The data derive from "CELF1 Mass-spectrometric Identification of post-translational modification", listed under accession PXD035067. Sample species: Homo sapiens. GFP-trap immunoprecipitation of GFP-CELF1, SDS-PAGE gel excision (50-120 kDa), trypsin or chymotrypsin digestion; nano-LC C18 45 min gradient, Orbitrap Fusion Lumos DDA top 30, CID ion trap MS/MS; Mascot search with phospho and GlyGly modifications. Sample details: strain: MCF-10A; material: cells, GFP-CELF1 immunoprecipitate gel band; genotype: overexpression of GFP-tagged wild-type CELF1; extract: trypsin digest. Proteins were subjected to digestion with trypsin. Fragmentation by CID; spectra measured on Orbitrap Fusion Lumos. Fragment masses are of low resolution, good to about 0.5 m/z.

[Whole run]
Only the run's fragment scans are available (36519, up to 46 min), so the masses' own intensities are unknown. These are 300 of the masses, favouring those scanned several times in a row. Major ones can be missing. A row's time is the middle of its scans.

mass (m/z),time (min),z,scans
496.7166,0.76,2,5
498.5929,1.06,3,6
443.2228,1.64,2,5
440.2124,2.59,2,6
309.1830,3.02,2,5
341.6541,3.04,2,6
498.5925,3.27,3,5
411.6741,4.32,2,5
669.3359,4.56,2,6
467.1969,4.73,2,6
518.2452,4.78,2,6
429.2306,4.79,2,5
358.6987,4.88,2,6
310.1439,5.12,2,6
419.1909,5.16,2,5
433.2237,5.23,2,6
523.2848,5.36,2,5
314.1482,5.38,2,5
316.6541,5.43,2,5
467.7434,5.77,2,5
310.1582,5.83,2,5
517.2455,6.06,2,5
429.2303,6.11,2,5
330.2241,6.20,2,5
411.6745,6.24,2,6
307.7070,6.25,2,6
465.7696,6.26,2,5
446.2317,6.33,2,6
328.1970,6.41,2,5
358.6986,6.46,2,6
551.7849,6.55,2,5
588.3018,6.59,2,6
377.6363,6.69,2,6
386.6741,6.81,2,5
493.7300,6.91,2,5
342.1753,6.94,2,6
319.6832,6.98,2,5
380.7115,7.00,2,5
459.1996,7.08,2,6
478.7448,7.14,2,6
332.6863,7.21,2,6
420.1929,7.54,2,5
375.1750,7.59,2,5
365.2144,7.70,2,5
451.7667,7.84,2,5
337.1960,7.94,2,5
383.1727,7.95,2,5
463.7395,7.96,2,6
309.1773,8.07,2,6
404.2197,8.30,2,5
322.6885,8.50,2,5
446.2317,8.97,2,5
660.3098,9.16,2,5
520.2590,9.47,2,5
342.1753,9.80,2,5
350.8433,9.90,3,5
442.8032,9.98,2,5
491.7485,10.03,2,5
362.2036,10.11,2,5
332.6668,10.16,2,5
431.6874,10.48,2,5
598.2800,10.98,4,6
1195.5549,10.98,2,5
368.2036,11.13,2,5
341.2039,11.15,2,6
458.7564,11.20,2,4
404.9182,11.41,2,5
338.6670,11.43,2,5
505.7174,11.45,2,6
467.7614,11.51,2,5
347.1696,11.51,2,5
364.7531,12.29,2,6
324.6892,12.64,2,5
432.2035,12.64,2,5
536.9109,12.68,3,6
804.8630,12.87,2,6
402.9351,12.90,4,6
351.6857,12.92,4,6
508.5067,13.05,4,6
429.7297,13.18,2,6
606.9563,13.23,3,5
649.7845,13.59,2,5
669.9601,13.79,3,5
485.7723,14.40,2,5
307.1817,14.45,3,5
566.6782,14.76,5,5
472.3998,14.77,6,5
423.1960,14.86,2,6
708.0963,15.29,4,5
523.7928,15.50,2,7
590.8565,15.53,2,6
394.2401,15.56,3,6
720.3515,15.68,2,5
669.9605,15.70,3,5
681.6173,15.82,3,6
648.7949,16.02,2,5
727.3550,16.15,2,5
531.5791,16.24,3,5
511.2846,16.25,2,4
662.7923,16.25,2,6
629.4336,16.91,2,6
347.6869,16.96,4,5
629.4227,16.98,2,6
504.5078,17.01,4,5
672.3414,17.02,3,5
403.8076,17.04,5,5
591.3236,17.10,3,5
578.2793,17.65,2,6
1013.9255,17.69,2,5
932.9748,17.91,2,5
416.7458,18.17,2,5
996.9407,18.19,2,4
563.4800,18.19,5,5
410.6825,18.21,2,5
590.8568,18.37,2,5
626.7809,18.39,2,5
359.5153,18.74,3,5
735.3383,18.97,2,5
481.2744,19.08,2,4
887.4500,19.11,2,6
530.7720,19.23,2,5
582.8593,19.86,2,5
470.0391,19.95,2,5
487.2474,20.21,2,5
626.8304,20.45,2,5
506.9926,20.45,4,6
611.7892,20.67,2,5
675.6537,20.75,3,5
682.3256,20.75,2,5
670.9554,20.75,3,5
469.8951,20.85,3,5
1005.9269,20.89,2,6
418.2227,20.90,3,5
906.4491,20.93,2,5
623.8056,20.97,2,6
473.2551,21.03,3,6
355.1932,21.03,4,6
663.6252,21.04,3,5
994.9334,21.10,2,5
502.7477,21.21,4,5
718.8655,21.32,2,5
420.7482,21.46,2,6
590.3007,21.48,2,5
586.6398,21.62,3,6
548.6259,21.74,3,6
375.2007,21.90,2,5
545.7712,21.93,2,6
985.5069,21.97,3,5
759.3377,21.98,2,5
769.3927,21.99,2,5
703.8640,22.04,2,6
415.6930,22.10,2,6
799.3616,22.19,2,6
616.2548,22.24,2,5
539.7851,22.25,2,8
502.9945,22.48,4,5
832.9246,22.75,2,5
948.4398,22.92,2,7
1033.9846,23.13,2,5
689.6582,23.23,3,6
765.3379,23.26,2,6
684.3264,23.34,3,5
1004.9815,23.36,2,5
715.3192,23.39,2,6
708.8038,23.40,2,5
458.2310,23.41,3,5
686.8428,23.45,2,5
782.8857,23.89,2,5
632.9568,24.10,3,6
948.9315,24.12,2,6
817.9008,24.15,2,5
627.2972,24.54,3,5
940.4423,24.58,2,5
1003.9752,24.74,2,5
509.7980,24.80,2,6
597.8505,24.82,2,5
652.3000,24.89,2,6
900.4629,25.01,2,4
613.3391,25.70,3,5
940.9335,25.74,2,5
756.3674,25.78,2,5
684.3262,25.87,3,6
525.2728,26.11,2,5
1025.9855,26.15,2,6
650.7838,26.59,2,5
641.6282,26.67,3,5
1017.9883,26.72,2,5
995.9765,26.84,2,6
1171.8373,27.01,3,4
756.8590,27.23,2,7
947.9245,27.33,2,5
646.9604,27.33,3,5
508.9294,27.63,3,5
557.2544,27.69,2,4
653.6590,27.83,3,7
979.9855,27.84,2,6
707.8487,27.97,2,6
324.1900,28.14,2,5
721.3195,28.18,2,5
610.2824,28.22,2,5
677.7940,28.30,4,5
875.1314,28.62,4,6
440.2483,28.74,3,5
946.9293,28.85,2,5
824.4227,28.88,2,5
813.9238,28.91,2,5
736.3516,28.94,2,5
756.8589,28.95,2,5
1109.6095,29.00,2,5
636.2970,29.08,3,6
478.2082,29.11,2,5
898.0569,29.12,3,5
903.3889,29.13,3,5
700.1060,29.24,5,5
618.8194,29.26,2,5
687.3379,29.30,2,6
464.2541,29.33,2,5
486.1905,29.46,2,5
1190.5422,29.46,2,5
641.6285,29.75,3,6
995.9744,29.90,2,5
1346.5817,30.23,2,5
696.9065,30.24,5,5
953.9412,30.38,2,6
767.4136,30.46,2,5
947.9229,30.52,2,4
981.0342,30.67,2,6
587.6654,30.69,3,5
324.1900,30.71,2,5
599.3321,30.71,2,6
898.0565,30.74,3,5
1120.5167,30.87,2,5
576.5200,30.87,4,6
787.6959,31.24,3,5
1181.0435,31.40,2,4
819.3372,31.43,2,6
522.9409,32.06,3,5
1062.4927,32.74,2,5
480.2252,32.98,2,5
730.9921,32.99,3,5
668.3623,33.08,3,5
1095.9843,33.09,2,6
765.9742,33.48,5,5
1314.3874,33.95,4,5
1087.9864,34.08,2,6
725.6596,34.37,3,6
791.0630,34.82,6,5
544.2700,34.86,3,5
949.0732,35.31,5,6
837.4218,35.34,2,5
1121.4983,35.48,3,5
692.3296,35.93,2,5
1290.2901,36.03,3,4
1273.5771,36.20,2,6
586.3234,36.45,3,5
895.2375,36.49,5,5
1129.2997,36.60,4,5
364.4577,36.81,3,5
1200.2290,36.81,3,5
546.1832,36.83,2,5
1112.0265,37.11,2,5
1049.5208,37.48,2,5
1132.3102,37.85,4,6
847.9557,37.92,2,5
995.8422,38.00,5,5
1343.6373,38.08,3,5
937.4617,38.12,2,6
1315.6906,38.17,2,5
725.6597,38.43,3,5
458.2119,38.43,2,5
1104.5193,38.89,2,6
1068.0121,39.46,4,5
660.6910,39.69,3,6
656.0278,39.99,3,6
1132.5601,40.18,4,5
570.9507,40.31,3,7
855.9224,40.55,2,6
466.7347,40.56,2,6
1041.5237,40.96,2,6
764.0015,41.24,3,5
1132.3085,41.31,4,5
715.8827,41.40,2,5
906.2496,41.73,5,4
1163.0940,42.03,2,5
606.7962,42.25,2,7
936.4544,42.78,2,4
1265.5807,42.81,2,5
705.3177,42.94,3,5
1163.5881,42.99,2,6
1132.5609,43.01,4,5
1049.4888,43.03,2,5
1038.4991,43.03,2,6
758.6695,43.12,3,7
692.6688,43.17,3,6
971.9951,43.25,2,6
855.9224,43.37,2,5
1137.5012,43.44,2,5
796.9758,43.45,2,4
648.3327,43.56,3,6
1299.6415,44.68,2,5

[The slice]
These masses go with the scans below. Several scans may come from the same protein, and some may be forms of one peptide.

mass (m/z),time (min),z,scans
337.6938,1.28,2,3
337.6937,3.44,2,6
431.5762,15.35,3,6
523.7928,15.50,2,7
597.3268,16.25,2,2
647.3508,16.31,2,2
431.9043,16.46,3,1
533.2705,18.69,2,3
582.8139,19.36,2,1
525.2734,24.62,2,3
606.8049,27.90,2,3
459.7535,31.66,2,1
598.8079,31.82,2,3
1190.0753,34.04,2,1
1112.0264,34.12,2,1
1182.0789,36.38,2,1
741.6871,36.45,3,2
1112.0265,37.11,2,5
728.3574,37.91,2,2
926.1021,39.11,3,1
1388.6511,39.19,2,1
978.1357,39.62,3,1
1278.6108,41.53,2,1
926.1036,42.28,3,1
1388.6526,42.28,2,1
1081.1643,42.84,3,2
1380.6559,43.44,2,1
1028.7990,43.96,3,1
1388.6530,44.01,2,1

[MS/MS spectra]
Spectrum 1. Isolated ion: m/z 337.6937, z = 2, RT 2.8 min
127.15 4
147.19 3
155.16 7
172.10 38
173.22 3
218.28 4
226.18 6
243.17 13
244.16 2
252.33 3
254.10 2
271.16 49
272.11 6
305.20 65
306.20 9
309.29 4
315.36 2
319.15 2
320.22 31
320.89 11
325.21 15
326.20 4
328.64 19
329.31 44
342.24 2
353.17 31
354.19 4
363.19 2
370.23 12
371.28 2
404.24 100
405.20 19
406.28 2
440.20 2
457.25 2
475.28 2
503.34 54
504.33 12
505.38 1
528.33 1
Assignment: GNVVSAK
Probability correct: 0.99
Protein: CUGBP Elav-like family member 1 (CELF1, Q92879)
Fragment ions:
404.24	y4
305.20	y3
503.34	y5
271.16	b3
172.10	b2
353.17	b4-17
405.20	y4 M+1
328.64	prec-18^2
243.17	a3
504.33	y5 M+1
370.23	b4
155.16	b2-17
309.29	y6^2
354.19	b4-17 M+1
218.28	y2
252.33	y5^2
147.19	y1
371.28	b4 M+1
457.25	b5
528.33	b6

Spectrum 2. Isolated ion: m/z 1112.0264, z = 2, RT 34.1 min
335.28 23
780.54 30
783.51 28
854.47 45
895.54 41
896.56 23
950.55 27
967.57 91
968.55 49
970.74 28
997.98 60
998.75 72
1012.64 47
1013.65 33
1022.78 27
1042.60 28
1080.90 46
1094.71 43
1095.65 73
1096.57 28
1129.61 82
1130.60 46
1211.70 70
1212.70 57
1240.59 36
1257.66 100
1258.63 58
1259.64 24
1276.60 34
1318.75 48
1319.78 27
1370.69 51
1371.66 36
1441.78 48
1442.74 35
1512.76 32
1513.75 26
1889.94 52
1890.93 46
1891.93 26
Assignment: DNPVSAQAAIQSM(ox)NGFQIGMK
Probability correct: 0.75
Protein: CUGBP Elav-like family member 1 (CELF1, Q92879), if the peptide is right
Fragment ions:
967.57	b10
1095.65	b11
997.98	y19^2
968.55	b10 M+1
854.47	b9
780.54	y7
1096.57	b11 M+1
783.51	b8
950.55	b10-17
335.28	y3

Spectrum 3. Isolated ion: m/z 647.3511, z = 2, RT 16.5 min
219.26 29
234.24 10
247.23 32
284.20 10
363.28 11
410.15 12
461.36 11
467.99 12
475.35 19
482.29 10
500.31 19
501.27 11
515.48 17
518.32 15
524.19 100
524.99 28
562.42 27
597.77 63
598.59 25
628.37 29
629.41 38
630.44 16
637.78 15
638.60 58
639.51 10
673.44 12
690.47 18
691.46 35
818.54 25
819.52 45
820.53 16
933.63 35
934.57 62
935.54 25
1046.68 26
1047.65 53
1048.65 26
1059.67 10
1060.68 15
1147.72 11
Assignment: VFIDKQ(deam)TNLSK
Probability correct: 0.95
Protein: CUGBP Elav-like family member 1 (CELF1, Q92879) (or a close relative)
Fragment ions:
524.19	y9^2
597.77	y10^2
934.57	y8
638.60	prec-18^2
1047.65	y9
819.52	y7
691.46	y6
247.23	b2
219.26	a2
562.42	y5
1048.65	y9 M+1
935.54	y8 M+1
475.35	b4
515.48	y9-18^2
820.53	y7 M+1
1060.68	b9
673.44	y6-18
467.99	y8^2
461.36	y4
1147.72	b10
234.24	y2

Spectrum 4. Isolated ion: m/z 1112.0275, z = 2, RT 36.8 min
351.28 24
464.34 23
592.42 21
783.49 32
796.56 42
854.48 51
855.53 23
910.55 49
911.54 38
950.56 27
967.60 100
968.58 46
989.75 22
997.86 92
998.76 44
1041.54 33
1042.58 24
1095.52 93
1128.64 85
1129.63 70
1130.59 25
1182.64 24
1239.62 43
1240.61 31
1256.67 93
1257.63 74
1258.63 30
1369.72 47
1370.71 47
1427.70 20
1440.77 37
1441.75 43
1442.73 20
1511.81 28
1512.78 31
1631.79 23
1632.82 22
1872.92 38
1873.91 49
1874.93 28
Assignment: DNPVSAQAAIQSMNGFQIGM(ox)K
Probability correct: 0.99
Protein: CUGBP Elav-like family member 1 (CELF1, Q92879)
Fragment ions:
967.60	b10
1095.52	b11
1256.67	y11
997.86	y19^2
1128.64	y10
1257.63	y11 M+1
1129.63	y10 M+1
854.48	b9
1873.91	b18 M+1
910.55	y8
1370.71	y12 M+1
1369.72	y12
968.58	b10 M+1
1239.62	y11-17
796.56	y7
1872.92	b18
1440.77	y13
1041.54	y9
783.49	b8
1512.78	y14 M+1
1240.61	y11-17 M+1
1511.81	y14
950.56	b10-17
351.28	y3
1042.58	y9 M+1
1182.64	b12
1631.79	b16
464.34	y4
855.53	b9 M+1
1632.82	b16 M+1
592.42	y5
1427.70	b14

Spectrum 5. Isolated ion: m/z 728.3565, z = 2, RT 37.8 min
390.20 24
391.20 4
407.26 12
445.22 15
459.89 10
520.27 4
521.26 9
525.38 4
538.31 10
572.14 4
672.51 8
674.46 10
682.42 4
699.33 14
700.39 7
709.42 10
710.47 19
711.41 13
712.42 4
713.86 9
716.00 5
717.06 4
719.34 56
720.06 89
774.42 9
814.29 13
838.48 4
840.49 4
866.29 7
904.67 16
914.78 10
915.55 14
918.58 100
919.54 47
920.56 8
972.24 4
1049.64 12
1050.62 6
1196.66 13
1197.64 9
Assignment: QMFMPFGNVVSAK
Probability correct: 0.75
Protein: CUGBP Elav-like family member 1 (CELF1, Q92879), if the peptide is right
Fragment ions:
918.58	y9
719.34	prec-18^2
919.54	y9 M+1
390.20	b3-17
1196.66	y11
407.26	b3
1049.64	y10
538.31	b4
459.89	y9^2
674.46	y7
1197.64	y11 M+1
521.26	b4-17
1050.62	y10 M+1
520.27	b4-18
391.20	b3-17 M+1
525.38	y10^2

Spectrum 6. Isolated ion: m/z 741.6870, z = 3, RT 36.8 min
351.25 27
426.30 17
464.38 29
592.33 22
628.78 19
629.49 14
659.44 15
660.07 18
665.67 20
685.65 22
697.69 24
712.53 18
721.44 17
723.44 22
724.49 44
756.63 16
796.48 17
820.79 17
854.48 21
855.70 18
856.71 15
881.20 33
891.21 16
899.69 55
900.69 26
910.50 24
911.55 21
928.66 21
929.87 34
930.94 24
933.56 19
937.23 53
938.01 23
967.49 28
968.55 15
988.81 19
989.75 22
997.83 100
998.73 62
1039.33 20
Same neutral mass as scan 4, at another charge and at about the same time. The peaks in common include scan 4's b9, b10, y3, y4, y5, y7, y8 and y19^2.
Assignment: DNPVSAQAAIQSMNGFQIGM(ox)K
Probability correct: 0.99
Protein: CUGBP Elav-like family member 1 (CELF1, Q92879)
Fragment ions:
997.83	y19^2
899.69	y17^2
937.23	b18^2
464.38	y4
967.49	b10
351.25	y3
910.50	y8
685.65	y12^2
592.33	y5
854.48	b9
1039.33	b20^2
628.78	y11^2
796.48	y7
426.30	b4
820.79	y15^2
756.63	y14^2
968.55	b10 M+1

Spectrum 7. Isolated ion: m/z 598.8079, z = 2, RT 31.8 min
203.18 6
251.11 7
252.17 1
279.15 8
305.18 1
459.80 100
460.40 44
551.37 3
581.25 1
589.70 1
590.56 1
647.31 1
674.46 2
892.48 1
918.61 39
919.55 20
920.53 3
Assignment: FMPFGNVVSAK
Probability correct: 0.80
Protein: CUGBP Elav-like family member 1 (CELF1, Q92879), if the peptide is right
Fragment ions:
459.80	y9^2
918.61	y9
919.55	y9 M+1
279.15	b2
251.11	a2
892.48	b8
305.18	y3

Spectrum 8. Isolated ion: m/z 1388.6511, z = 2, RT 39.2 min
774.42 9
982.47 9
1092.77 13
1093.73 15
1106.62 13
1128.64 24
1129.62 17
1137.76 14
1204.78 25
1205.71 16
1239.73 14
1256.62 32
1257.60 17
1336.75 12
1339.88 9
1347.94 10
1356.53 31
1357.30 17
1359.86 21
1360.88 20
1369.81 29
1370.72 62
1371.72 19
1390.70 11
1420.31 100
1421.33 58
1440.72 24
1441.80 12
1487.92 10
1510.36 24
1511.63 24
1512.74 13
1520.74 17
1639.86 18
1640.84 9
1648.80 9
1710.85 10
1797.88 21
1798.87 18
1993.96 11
Compared with scan 4, the neutral mass is about 553.25 Da heavier. The peaks in common include scan 4's y10, y11, y12, y13 and y14. Shifted by that mass: that scan's b8 to 1336.75 (b13 here), b10 to 1520.74 (b15 here), b11 to 1648.80 (b16 here).
Assignment: GFVSYDNPVSAQAAIQSM(ox)NGFQIGMK
Probability correct: 0.60
Other candidates: GFVSYDNPVSAQAAIQSMNGFQIGM(ox)K, 0.30
Positional isomers that this scan does not fully resolve.
Protein: CUGBP Elav-like family member 1 (CELF1, Q92879)
Fragment ions (first sequence):
1256.62	y11
1369.81	y12
1511.63	y14
1128.64	y10
1440.72	y13
1797.88	y17
1639.86	y15
1798.87	y17 M+1
1129.62	y10 M+1
1520.74	b15
1257.60	y11 M+1
1512.74	y14 M+1
1441.80	y13 M+1
1336.75	b13
1390.70	b14-17
1993.96	y19
1710.85	y16
1640.84	y15 M+1
1648.80	b16

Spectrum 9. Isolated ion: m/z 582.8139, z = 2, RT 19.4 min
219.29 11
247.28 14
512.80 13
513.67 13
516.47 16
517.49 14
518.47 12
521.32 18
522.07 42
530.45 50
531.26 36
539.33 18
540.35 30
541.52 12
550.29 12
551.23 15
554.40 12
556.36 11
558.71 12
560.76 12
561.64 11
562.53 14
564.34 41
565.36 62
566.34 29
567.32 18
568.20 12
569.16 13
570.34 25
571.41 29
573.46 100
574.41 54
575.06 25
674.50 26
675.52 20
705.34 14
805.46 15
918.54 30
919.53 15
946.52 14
Against scan 3, the neutral mass is about 129.07 Da lighter. Shared peaks include that scan's b2. Shifted by that mass: that scan's y6 to 562.53 (y5 here), y8 to 805.46 (y7 here), y9 to 918.54 (y8 here).
Assignment: VFIDKQTNLS
Probability correct: 0.98
Protein: CUGBP Elav-like family member 1 (CELF1, Q92879) (or a close relative)
Fragment ions:
573.46	prec-18^2
530.45	b9^2
918.54	y8
805.46	y7
919.53	y8 M+1
247.28	b2
562.53	y5
946.52	b8
219.29	y2 or a2

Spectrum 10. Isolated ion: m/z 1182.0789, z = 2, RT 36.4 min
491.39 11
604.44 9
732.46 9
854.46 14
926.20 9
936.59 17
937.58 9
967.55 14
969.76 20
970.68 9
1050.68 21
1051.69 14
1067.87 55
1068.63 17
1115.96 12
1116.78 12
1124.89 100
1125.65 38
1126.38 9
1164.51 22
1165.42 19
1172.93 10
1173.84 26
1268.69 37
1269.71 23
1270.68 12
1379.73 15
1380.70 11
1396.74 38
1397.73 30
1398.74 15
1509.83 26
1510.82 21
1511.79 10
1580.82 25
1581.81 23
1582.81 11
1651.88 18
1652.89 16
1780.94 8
Against scan 4, this peptide measures about 140.10 Da heavier. Shared peaks include scan 4's b9 and b10. Moved by the same mass: scan 4's y3 to 491.39 (y4 here), y4 to 604.44 (y5 here), y5 to 732.46 (y6 here), y7 to 936.59 (y8 here), y8 to 1050.68 (y9 here).
Assignment: DNPVSAQAAIQSMNGFQIGMKR
Probability correct: 0.99
Protein: CUGBP Elav-like family member 1 (CELF1, Q92879)
Fragment ions:
1124.89	y21^2
1067.87	y20^2
1396.74	y12
1268.69	y11
1397.73	y12 M+1
1509.83	y13
1580.82	y14
1269.71	y11 M+1
1581.81	y14 M+1
1510.82	y13 M+1
1050.68	y9
969.76	y18^2
1651.88	y15
936.59	y8
1652.89	y15 M+1
1379.73	y12-17
854.46	b9
967.55	b10
1051.69	y9 M+1
491.39	y4
1380.70	y12-17 M+1
926.20	y17^2
937.58	y8 M+1
732.46	y6
604.44	y5

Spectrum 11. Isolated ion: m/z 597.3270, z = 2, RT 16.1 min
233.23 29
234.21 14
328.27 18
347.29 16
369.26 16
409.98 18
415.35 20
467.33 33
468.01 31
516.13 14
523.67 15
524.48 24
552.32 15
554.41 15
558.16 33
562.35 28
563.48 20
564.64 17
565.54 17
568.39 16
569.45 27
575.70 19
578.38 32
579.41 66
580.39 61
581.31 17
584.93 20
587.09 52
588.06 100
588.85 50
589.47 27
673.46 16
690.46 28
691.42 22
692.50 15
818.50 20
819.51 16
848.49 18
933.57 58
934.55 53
Assignment: FIDKQTNLSK
Probability correct: 0.99
Protein: CUGBP Elav-like family member 1 (CELF1, Q92879) (or a close relative)
Fragment ions:
588.06	prec-18^2
933.57	y8
467.33	y8^2
233.23	a2
562.35	y5
690.46	y6
818.50	y7
409.98	y7^2
673.46	y6-17
347.29	y3

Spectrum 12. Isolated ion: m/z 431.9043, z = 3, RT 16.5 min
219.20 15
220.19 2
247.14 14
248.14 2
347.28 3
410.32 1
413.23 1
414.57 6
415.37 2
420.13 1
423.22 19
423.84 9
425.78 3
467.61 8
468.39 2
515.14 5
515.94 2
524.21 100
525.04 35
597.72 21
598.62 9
Same neutral mass as scan 3, at another charge and at about the same time. A modification may sit on another residue here, which would move the fragments between the two sites. Shared peaks include scan 3's b2, y8^2, y9^2 and y10^2.
Assignment: VFIDKQTN(deam)LSK
Probability correct: 0.75
Other candidates: VFIDKQ(deam)TNLSK, 0.20
Positional isomers that this scan does not fully resolve.
Protein: CUGBP Elav-like family member 1 (CELF1, Q92879) (or a close relative)
Fragment ions (first sequence):
524.21	y9^2
597.72	y10^2
219.20	a2
247.14	b2
467.61	y8^2
347.28	y3

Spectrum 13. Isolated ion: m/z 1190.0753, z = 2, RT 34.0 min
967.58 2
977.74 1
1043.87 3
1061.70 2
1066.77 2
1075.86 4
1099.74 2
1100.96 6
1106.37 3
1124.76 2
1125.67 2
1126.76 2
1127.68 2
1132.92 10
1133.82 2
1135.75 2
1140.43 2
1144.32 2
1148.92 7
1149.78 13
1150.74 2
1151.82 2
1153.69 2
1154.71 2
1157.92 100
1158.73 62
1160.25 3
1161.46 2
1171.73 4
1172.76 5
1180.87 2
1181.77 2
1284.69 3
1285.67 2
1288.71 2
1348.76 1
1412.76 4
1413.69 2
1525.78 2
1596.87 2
Assignment: DNPVSAQAAIQSMNGFQIGM(ox)KR
Probability correct: 0.50
Other candidates: DNPVSAQAAIQSM(ox)NGFQIGMKR, 0.40
Positional isomers that this scan does not fully resolve.
Protein: CUGBP Elav-like family member 1 (CELF1, Q92879)
Fragment ions (first sequence):
1132.92	y21^2
1412.76	y12
1284.69	y11
1525.78	y13
1413.69	y12 M+1

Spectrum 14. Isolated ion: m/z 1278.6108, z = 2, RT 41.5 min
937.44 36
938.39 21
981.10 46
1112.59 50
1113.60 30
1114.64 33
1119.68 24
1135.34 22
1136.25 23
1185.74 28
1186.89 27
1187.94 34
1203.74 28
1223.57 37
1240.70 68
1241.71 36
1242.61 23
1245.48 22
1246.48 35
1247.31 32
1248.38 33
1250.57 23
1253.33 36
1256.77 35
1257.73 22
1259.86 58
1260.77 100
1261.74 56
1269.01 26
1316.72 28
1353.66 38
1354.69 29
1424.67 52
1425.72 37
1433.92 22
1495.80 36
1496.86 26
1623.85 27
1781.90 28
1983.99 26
Assignment: VSYDNPVSAQAAIQSMNGFQIGMK
Probability correct: 0.90
Protein: CUGBP Elav-like family member 1 (CELF1, Q92879)
Fragment ions:
1240.70	y11
1424.67	y13
1112.59	y10
1353.66	y12
1425.72	y13 M+1
1495.80	y14
1241.71	y11 M+1
1114.64	b11-18
1113.60	y10 M+1
1354.69	y12 M+1
1316.72	b13
1203.74	b12
1185.74	y22^2 or b12-18
1781.90	y17
1623.85	y15
1496.86	y14 M+1

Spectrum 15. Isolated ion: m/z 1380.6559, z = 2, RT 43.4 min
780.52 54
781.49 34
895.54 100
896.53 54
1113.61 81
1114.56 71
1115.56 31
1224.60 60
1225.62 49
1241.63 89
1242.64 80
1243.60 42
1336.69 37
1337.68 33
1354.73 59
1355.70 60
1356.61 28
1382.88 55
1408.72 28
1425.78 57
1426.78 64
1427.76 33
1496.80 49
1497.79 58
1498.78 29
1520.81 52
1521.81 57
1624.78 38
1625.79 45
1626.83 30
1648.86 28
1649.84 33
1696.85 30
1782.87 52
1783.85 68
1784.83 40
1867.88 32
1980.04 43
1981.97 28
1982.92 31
Assignment: GFVSYDNPVSAQAAIQSMNGFQIGMK
Probability correct: 0.40
Protein: CUGBP Elav-like family member 1 (CELF1, Q92879), if the peptide is right
Fragment ions:
1521.81	b15 M+1
780.52	y7
1520.81	b15
1336.69	b13
781.49	y7 M+1
1649.84	b16 M+1
1337.68	b13 M+1
1648.86	b16

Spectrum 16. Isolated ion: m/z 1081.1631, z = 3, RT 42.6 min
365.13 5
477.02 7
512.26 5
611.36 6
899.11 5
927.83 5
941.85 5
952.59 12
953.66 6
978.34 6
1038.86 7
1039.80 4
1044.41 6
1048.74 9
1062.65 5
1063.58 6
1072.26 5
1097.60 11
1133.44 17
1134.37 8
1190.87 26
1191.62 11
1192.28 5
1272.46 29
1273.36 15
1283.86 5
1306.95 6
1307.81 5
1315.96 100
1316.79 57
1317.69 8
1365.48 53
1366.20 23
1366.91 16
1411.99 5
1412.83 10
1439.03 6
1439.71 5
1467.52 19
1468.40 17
Assignment: C(cam)FGFVSYDNPVSAQAAIQSMN(deam)GFQIGM(ox)KR picked at isotope +1
Probability correct: 0.40
Protein: CUGBP Elav-like family member 1 (CELF1, Q92879), if the peptide is right
Fragment ions:
1315.96	y24^2
1365.48	y25^2
1272.46	y23^2
1190.87	y22^2
1467.52	y27^2
1133.44	y21^2
952.59	y8
477.02	y8^2
1439.03	y26^2
953.66	y8 M+1
611.36	b5
512.26	b4
365.13	b3
899.11	y16^2

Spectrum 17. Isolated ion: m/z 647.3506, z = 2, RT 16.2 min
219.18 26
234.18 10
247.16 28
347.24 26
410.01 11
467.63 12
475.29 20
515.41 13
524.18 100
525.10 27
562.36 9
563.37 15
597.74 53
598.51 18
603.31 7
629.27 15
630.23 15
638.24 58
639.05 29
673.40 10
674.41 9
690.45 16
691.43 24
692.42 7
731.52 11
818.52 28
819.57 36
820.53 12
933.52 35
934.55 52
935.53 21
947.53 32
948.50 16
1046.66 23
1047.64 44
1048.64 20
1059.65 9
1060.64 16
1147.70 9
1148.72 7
The same precursor as scan 3 and at about the same time. A modification may sit on another residue here, which would move the fragments between the two sites. Recurring here: that scan's b10, y2, y6, y7, y8, y9, y9^2 and y10^2.
Assignment: VFIDKQTN(deam)LSK
Probability correct: 0.98
Protein: CUGBP Elav-like family member 1 (CELF1, Q92879) (or a close relative)
Fragment ions:
524.18	y9^2
638.24	prec-18^2
597.74	y10^2
934.55	y8
1047.64	y9
819.57	y7
947.53	b8
247.16	b2
347.24	y3
219.18	a2
691.43	y6
935.53	y8 M+1
475.29	b4
1048.64	y9 M+1
1060.64	b9
948.50	b8 M+1
563.37	y5
515.41	y9-18^2
820.53	y7 M+1
731.52	b6
234.18	y2
673.40	y6-18
1147.70	b10
1148.72	b10 M+1
692.42	y6 M+1
603.31	b5

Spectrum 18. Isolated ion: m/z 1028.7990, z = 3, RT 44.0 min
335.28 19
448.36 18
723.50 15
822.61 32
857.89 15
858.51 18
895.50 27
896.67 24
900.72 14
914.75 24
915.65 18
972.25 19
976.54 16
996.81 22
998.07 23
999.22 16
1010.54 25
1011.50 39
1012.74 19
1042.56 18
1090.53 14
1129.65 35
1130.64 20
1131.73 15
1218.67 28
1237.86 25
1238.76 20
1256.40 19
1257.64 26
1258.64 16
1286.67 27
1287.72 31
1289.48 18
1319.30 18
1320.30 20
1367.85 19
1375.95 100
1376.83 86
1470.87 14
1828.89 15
Assignment: C(cam)FGFVSYDNPVSAQAAIQSM(ox)N(deam)GFQIGMK
Probability correct: 0.85
Protein: CUGBP Elav-like family member 1 (CELF1, Q92879)
Fragment ions:
1375.95	b25^2
1129.65	y10
822.61	b15^2
895.50	y8
1286.67	b11
1257.64	y11
1237.86	y23^2
914.75	b17^2
998.07	y19^2
1130.64	y10 M+1
335.28	y3
1319.30	b24^2
1042.56	y9
448.36	y4
1258.64	y11 M+1
976.54	b8
723.50	y6
857.89	b16^2
1090.53	b9

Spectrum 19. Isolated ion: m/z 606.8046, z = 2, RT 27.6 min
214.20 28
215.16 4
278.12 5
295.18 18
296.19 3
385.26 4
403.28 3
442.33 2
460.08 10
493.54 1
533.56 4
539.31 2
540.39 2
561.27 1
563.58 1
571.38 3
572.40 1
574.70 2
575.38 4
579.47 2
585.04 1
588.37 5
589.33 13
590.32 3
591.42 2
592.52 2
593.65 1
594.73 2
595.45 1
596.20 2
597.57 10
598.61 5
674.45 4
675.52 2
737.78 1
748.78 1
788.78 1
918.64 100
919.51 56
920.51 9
Assignment: FM(ox)PFGNVVSAK
Probability correct: 0.30
Protein: CUGBP Elav-like family member 1 (CELF1, Q92879), if the peptide is right
Fragment ions:
918.64	y9
919.51	y9 M+1
295.18	b2
460.08	y9^2
597.57	prec-18^2
278.12	b2-17
674.45	y7
533.56	y10^2
596.20	b5
539.31	b4
675.52	y7 M+1

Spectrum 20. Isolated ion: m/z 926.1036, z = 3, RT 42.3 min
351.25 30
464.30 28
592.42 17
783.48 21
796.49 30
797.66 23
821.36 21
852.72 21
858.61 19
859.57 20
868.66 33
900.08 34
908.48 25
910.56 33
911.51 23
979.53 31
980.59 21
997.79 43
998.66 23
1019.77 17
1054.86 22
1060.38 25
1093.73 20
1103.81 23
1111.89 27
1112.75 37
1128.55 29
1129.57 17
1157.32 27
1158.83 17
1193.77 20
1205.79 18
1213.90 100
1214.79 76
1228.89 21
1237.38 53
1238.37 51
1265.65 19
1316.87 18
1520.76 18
Relative to scan 4, the neutral mass is about 553.25 Da heavier. Shared peaks include scan 4's y3, y4, y5, y7, y8, y10 and y19^2. Moved by the same mass: that scan's b10 to 1520.76 (b15 here).
Assignment: GFVSYDNPVSAQAAIQSMNGFQIGM(ox)K
Probability correct: 0.99
Protein: CUGBP Elav-like family member 1 (CELF1, Q92879)
Fragment ions:
1213.90	b23^2
1237.38	y23^2
997.79	y19^2
910.56	y8
868.66	b17^2
979.53	b9
796.49	y7
351.25	y3
1128.55	y10
464.30	y4
1157.32	b22^2
911.51	y8 M+1
1054.86	y20^2
980.59	b9 M+1
783.48	b7
859.57	b17-18^2
1193.77	y22^2
1265.65	b12
1520.76	b15
592.42	y5
1129.57	y10 M+1
1019.77	b20^2

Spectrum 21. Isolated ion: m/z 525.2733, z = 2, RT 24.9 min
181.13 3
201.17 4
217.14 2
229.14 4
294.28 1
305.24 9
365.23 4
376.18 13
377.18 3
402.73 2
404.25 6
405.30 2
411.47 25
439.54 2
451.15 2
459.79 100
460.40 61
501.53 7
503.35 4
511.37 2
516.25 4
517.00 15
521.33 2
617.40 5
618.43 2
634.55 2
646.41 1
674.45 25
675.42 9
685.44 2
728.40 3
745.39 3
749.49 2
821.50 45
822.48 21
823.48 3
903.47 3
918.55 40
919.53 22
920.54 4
Compared with scan 1, the neutral mass is about 375.16 Da heavier. Recurring here: scan 1's y3, y4 and y5. Moved by the same mass: that scan's b3 to 646.41 (b6 here), b4 to 745.39 (b7 here), b6 to 903.47 (b9 here).
Assignment: MPFGNVVSAK
Probability correct: 0.99
Protein: CUGBP Elav-like family member 1 (CELF1, Q92879)
Fragment ions:
459.79	y9^2
821.50	y8
918.55	y9
411.47	y8^2
674.45	y7
919.53	y9 M+1
822.48	y8 M+1
517.00	prec-17^2
376.18	b3
675.42	y7 M+1
305.24	y3
404.25	y4
617.40	y6
516.25	prec-18^2
503.35	y5
229.14	b2
728.40	b7-17
377.18	b3 M+1
903.47	b9
745.39	b7
646.41	b6

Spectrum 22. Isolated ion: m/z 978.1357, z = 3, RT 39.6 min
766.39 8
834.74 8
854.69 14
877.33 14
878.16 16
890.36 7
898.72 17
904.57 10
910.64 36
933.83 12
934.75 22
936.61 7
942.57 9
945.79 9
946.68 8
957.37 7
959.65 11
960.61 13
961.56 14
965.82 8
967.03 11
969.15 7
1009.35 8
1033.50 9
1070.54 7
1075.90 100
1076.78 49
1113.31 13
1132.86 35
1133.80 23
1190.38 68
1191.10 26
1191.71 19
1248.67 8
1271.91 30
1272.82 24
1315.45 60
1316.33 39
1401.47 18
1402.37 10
Relative to scan 20, this peptide measures about 156.10 Da heavier. Moved by the same mass, divided by the ion's charge: scan 20's y19^2 to 1075.90 (y20^2 here), y20^2 to 1132.86 (y21^2 here), y22^2 to 1271.91 (y23^2 here).
Assignment: GFVSYDNPVSAQAAIQSM(ox)NGFQIGMKR
Probability correct: 0.75
Other candidates: GFVSYDNPVSAQAAIQSMNGFQIGM(ox)KR, 0.15
Positional isomers that this scan does not fully resolve.
Protein: CUGBP Elav-like family member 1 (CELF1, Q92879)
Fragment ions (first sequence):
1075.90	y20^2
1190.38	y22^2
1315.45	y24^2 or b25^2
1132.86	y21^2
1271.91	y23^2
898.72	y16^2
877.33	y24^3
961.56	b9-18
933.83	y17^2
1033.50	y9-17
834.74	y15^2
766.39	b7-17
936.61	y8

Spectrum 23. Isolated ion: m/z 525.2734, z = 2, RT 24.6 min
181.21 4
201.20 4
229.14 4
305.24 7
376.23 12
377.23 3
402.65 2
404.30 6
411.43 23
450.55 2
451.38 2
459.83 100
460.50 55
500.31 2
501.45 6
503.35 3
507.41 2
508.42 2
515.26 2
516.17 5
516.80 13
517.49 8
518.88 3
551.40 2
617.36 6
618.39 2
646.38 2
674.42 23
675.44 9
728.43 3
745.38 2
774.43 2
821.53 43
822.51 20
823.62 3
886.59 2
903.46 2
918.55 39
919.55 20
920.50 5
The same precursor as scan 21 and at about the same time. The peaks in common include that scan's y4, y5, y6, y7, y8, y8^2, y9 and y9^2.
Assignment: MPFGNVVSAK
Probability correct: 0.99
Protein: CUGBP Elav-like family member 1 (CELF1, Q92879)
Fragment ions:
459.83	y9^2
821.53	y8
918.55	y9
411.43	y8^2
674.42	y7
919.55	y9 M+1
822.51	y8 M+1
376.23	b3
675.44	y7 M+1
305.24	y3
617.36	y6
404.30	y4
229.14	b2
503.35	y5
377.23	b3 M+1
728.43	b7-17
745.38	b7
903.46	b9
646.38	b6

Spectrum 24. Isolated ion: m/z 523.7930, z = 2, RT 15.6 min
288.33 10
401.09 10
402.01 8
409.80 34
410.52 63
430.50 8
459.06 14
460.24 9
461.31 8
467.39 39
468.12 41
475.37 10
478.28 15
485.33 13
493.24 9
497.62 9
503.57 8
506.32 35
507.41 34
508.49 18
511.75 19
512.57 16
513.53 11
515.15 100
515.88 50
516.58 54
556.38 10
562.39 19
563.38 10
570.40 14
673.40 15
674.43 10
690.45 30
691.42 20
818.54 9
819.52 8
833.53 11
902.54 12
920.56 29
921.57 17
Compared with scan 11, the neutral mass is about 147.07 Da lighter. Shared peaks include scan 11's y5, y6, y7 and y7^2.
Assignment: IDKQTNLSK
Probability correct: 0.99
Protein: CUGBP Elav-like family member 1 (CELF1, Q92879) (or a close relative)
Fragment ions:
515.15	prec-18^2
467.39	y8^2 or b4-18
409.80	y7^2
690.45	y6
562.39	y5
673.40	y6-17
485.33	b4
818.54	y7

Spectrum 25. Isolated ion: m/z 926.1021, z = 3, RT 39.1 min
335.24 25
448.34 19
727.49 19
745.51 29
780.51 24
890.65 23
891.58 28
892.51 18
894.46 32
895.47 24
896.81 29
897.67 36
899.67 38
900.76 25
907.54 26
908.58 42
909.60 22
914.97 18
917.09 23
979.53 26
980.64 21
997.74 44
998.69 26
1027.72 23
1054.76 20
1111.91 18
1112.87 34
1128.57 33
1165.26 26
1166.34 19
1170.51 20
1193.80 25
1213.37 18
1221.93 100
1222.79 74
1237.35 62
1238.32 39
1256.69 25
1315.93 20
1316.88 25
Same precursor as scan 20, but 3 min earlier. A modification may sit on another residue here, which would move the fragments between the two sites. The peaks in common include that scan's b9, y10, y19^2, y20^2, y22^2 and y23^2.
Assignment: GFVSYDNPVSAQAAIQSM(ox)NGFQIGMK
Probability correct: 0.90
Protein: CUGBP Elav-like family member 1 (CELF1, Q92879)
Fragment ions:
1221.93	b23^2
1237.35	y23^2
997.74	y19^2
899.67	y17^2
1128.57	y10
894.46	y8
979.53	b9
1165.26	b22^2
1256.69	y11
1193.80	y22^2
335.24	y3
780.51	y7
890.65	y17-18^2
1027.72	b20^2
1315.93	b25^2
1054.76	y20^2
448.34	y4
1111.91	y21^2

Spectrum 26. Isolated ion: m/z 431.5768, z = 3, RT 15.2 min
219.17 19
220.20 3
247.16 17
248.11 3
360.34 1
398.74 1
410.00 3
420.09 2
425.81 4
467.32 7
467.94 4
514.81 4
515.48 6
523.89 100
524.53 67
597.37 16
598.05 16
Against scan 17, this peptide measures about 0.98 Da lighter. Shared peaks include that scan's b2, y9^2 and y10^2.
Assignment: VFIDKQTNLSK
Probability correct: 0.90
Protein: CUGBP Elav-like family member 1 (CELF1, Q92879) (or a close relative)
Fragment ions:
523.89	y9^2
219.17	a2
247.16	b2
597.37	y10^2
467.32	y8^2
425.81	prec-18^3
514.81	y9-18^2
410.00	y7^2
360.34	b3

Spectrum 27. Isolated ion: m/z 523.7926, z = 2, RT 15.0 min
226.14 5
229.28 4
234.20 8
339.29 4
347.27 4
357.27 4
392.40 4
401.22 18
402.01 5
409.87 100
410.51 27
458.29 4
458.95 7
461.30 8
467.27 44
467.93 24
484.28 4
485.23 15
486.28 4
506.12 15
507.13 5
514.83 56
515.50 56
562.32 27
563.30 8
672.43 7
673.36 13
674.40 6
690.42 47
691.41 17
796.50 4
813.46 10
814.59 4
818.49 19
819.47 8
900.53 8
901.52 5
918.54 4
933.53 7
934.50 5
The same precursor as scan 24. Recurring here: scan 24's b4, y5, y6, y7 and y7^2.
Assignment: IDKQTNLSK
Probability correct: 0.99
Protein: CUGBP Elav-like family member 1 (CELF1, Q92879) (or a close relative)
Fragment ions:
409.87	y7^2
514.83	prec-18^2
690.42	y6
467.27	y8^2 or b4-18
562.32	y5
818.49	y7
691.41	y6 M+1
485.23	b4
673.36	y6-17
813.46	b7
900.53	b8
563.30	y5 M+1
819.47	y7 M+1
461.30	y4
234.20	y2
933.53	y8
674.40	y6-17 M+1
901.52	b8 M+1
934.50	y8 M+1
458.29	y8-18^2
357.27	b3
229.28	b2
339.29	b3-18
347.27	y3
486.28	b4 M+1
796.50	b7-17
814.59	b7 M+1

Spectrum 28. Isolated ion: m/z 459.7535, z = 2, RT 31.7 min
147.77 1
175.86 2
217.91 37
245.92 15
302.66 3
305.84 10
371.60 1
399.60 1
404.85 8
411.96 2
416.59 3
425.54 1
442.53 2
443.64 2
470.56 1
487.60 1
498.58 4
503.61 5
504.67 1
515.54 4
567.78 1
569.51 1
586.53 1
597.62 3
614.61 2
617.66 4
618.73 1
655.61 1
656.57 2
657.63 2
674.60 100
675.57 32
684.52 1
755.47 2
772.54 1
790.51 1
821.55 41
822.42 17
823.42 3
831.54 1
Against scan 21, this peptide measures about 131.04 Da lighter. Shared peaks include scan 21's y5, y6, y7 and y8. Shifted by that mass: scan 21's b6 to 515.54 (b5 here), b7 to 614.61 (b6 here).
Assignment: PFGNVVSAK
Probability correct: 0.99
Protein: CUGBP Elav-like family member 1 (CELF1, Q92879)
Fragment ions:
674.60	y7
821.55	y8
675.57	y7 M+1
822.42	y8 M+1
503.61	y5
498.58	b5-17
617.66	y6
515.54	b5
416.59	b4
597.62	b6-17
614.61	b6
504.67	y5 M+1
618.73	y6 M+1

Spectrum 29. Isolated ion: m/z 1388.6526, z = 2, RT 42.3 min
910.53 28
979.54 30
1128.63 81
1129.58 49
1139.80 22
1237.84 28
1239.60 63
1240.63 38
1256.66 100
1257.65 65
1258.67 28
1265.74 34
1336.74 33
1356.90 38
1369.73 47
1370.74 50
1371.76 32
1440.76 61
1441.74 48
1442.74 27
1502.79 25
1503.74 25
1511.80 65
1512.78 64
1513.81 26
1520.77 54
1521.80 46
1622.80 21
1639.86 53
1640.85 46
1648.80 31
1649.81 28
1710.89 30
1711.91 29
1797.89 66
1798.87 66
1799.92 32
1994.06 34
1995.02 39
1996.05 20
Same neutral mass as scan 20, in a different charge state and at about the same time. The peaks in common include that scan's b9, b12, b15, y8 and y10.
Assignment: GFVSYDNPVSAQAAIQSMNGFQIGM(ox)K
Probability correct: 0.65
Other candidates: GFVSYDNPVSAQAAIQSM(ox)NGFQIGMK, 0.25
Positional isomers that this scan does not fully resolve.
Protein: CUGBP Elav-like family member 1 (CELF1, Q92879)
Fragment ions (first sequence):
1256.66	y11
1128.63	y10
1798.87	y17 M+1
1797.89	y17
1257.65	y11 M+1
1511.80	y14
1512.78	y14 M+1
1440.76	y13
1520.77	b15
1639.86	y15
1370.74	y12 M+1
1129.58	y10 M+1
1441.74	y13 M+1
1369.73	y12
1640.85	y15 M+1
1521.80	b15 M+1
1995.02	y19 M+1
1265.74	b12
1994.06	y19
1336.74	b13
1648.80	b16
979.54	b9
1710.89	y16
1711.91	y16 M+1
1649.81	b16 M+1
910.53	y8
1503.74	b15-17
1502.79	b15-18
1622.80	y15-17

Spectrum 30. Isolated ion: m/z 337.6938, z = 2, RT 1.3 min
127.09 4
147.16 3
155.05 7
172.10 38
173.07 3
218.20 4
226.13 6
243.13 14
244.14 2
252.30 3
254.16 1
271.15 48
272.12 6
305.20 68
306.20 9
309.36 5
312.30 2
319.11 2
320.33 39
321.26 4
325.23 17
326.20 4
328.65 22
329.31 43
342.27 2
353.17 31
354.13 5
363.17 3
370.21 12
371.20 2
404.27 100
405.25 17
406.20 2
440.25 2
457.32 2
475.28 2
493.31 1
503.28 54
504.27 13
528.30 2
The same precursor as scan 1, but 2 min earlier. The peaks in common include that scan's b6, y1, y2, y3, y4, y5, y5^2 and y6^2.
Assignment: GNVVSAK
Probability correct: 0.99
Protein: CUGBP Elav-like family member 1 (CELF1, Q92879)
Fragment ions:
404.27	y4
305.20	y3
503.28	y5
271.15	b3
172.10	b2
353.17	b4-17
328.65	prec-18^2
405.25	y4 M+1
243.13	a3
504.27	y5 M+1
370.21	b4
155.05	b2-17
354.13	b4-17 M+1
309.36	y6^2
218.20	y2
147.16	y1
252.30	y5^2
440.25	b5-17
371.20	b4 M+1
528.30	b6
254.16	b3-17

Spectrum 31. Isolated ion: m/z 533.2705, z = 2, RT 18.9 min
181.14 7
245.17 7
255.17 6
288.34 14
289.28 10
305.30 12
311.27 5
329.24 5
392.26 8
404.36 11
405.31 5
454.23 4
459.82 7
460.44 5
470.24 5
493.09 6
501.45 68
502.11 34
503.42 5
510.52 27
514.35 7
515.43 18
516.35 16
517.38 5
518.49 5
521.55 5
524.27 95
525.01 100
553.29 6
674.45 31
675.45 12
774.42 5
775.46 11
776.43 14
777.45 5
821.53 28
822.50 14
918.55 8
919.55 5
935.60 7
Relative to scan 23, the neutral mass is about 15.99 Da heavier. Shared peaks include that scan's y3, y4, y5, y7, y8, y9 and y9^2. Moved by the same mass: that scan's b2 to 245.17, b3 to 392.26.
Assignment: M(ox)PFGNVVSAK
Probability correct: 0.99
Protein: CUGBP Elav-like family member 1 (CELF1, Q92879)
Fragment ions:
524.27	prec-18^2
674.45	y7
821.53	y8
822.50	y8 M+1
675.45	y7 M+1
305.30	y3
404.36	y4
392.26	b3
918.55	y9
245.17	b2
459.82	y9^2
503.42	y5

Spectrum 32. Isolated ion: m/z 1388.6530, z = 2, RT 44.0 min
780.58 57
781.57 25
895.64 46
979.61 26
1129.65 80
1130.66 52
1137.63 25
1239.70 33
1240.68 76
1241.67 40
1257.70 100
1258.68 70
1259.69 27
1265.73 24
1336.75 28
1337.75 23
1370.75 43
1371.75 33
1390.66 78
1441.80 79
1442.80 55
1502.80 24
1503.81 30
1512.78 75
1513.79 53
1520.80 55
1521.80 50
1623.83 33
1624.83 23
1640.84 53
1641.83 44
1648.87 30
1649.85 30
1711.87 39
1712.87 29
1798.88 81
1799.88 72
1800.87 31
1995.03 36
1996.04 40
The same neutral mass as scan 20, in a different charge state, but 2 min later. A modification may sit on another residue here, which would move the fragments between the two sites. The peaks in common include that scan's b9, b12 and b15.
Assignment: GFVSYDNPVSAQAAIQSM(ox)NGFQIGMK
Probability correct: 0.80
Other candidates: GFVSYDNPVSAQAAIQSMNGFQIGM(ox)K, 0.10
Positional isomers that this scan does not fully resolve.
Protein: CUGBP Elav-like family member 1 (CELF1, Q92879)
Fragment ions (first sequence):
780.58	y7
1520.80	b15
1521.80	b15 M+1
1648.87	b16
1649.85	b16 M+1
1336.75	b13
979.61	b9
781.57	y7 M+1
1137.63	b11
1502.80	b15-18
1265.73	b12
1337.75	b13 M+1

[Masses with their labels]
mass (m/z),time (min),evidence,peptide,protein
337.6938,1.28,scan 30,GNVVSAK,CELF1
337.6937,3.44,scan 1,GNVVSAK,CELF1
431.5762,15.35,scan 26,VFIDKQTNLSK,CELF1 (or a close relative)
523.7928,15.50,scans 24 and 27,IDKQTNLSK,CELF1 (or a close relative)
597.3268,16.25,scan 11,FIDKQTNLSK,CELF1 (or a close relative)
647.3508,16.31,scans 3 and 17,VFIDKQTN(deam)LSK,CELF1 (or a close relative)
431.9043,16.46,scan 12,VFIDKQTN(deam)LSK (site uncertain),CELF1 (or a close relative)
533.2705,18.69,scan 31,M(ox)PFGNVVSAK,CELF1
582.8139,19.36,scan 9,VFIDKQTNLS,CELF1 (or a close relative)
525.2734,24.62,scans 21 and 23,MPFGNVVSAK,CELF1
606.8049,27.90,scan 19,FM(ox)PFGNVVSAK (only a guess),"CELF1, if the peptide is right"
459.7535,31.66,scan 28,PFGNVVSAK,CELF1
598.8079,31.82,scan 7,FMPFGNVVSAK (uncertain),"CELF1, if the peptide is right"
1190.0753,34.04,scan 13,DNPVSAQAAIQSMNGFQIGM(ox)KR (site uncertain),CELF1
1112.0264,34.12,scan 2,DNPVSAQAAIQSM(ox)NGFQIGMK (uncertain),"CELF1, if the peptide is right"
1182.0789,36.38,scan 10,DNPVSAQAAIQSMNGFQIGMKR,CELF1
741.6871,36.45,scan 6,DNPVSAQAAIQSMNGFQIGM(ox)K,CELF1
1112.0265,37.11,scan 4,DNPVSAQAAIQSMNGFQIGM(ox)K,CELF1
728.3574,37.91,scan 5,QMFMPFGNVVSAK (uncertain),"CELF1, if the peptide is right"
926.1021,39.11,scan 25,GFVSYDNPVSAQAAIQSM(ox)NGFQIGMK,CELF1
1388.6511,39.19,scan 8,GFVSYDNPVSAQAAIQSM(ox)NGFQIGMK (site uncertain),CELF1
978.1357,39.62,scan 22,GFVSYDNPVSAQAAIQSM(ox)NGFQIGMKR (site uncertain),CELF1
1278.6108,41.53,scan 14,VSYDNPVSAQAAIQSMNGFQIGMK,CELF1
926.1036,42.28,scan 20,GFVSYDNPVSAQAAIQSMNGFQIGM(ox)K,CELF1
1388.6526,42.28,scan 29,GFVSYDNPVSAQAAIQSMNGFQIGM(ox)K (site uncertain),CELF1
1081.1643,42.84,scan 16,C(cam)FGFVSYDNPVSAQAAIQSMN(deam)GFQIGM(ox)KR picked at isotope +1 (only a guess),"CELF1, if the peptide is right"
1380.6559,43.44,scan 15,GFVSYDNPVSAQAAIQSMNGFQIGMK (only a guess),"CELF1, if the peptide is right"
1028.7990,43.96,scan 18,C(cam)FGFVSYDNPVSAQAAIQSM(ox)N(deam)GFQIGMK,CELF1
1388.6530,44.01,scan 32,GFVSYDNPVSAQAAIQSM(ox)NGFQIGMK (site uncertain),CELF1

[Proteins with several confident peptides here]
- Scans 1, 3, 4, 6, 8, 9, 10, 11, 12, 13, 14, 17, 18, 20, 21, 22, 23, 24, 25, 26, 27, 28, 29, 30, 31 and 32: 13 peptides of CUGBP Elav-like family member 1 (CELF1, Q92879). These scans cover residues 422-471 of its 486 residues. 4 of the peptides could also come from a close relative. Scans 2, 5, 7, 15, 16 and 19 may belong here too.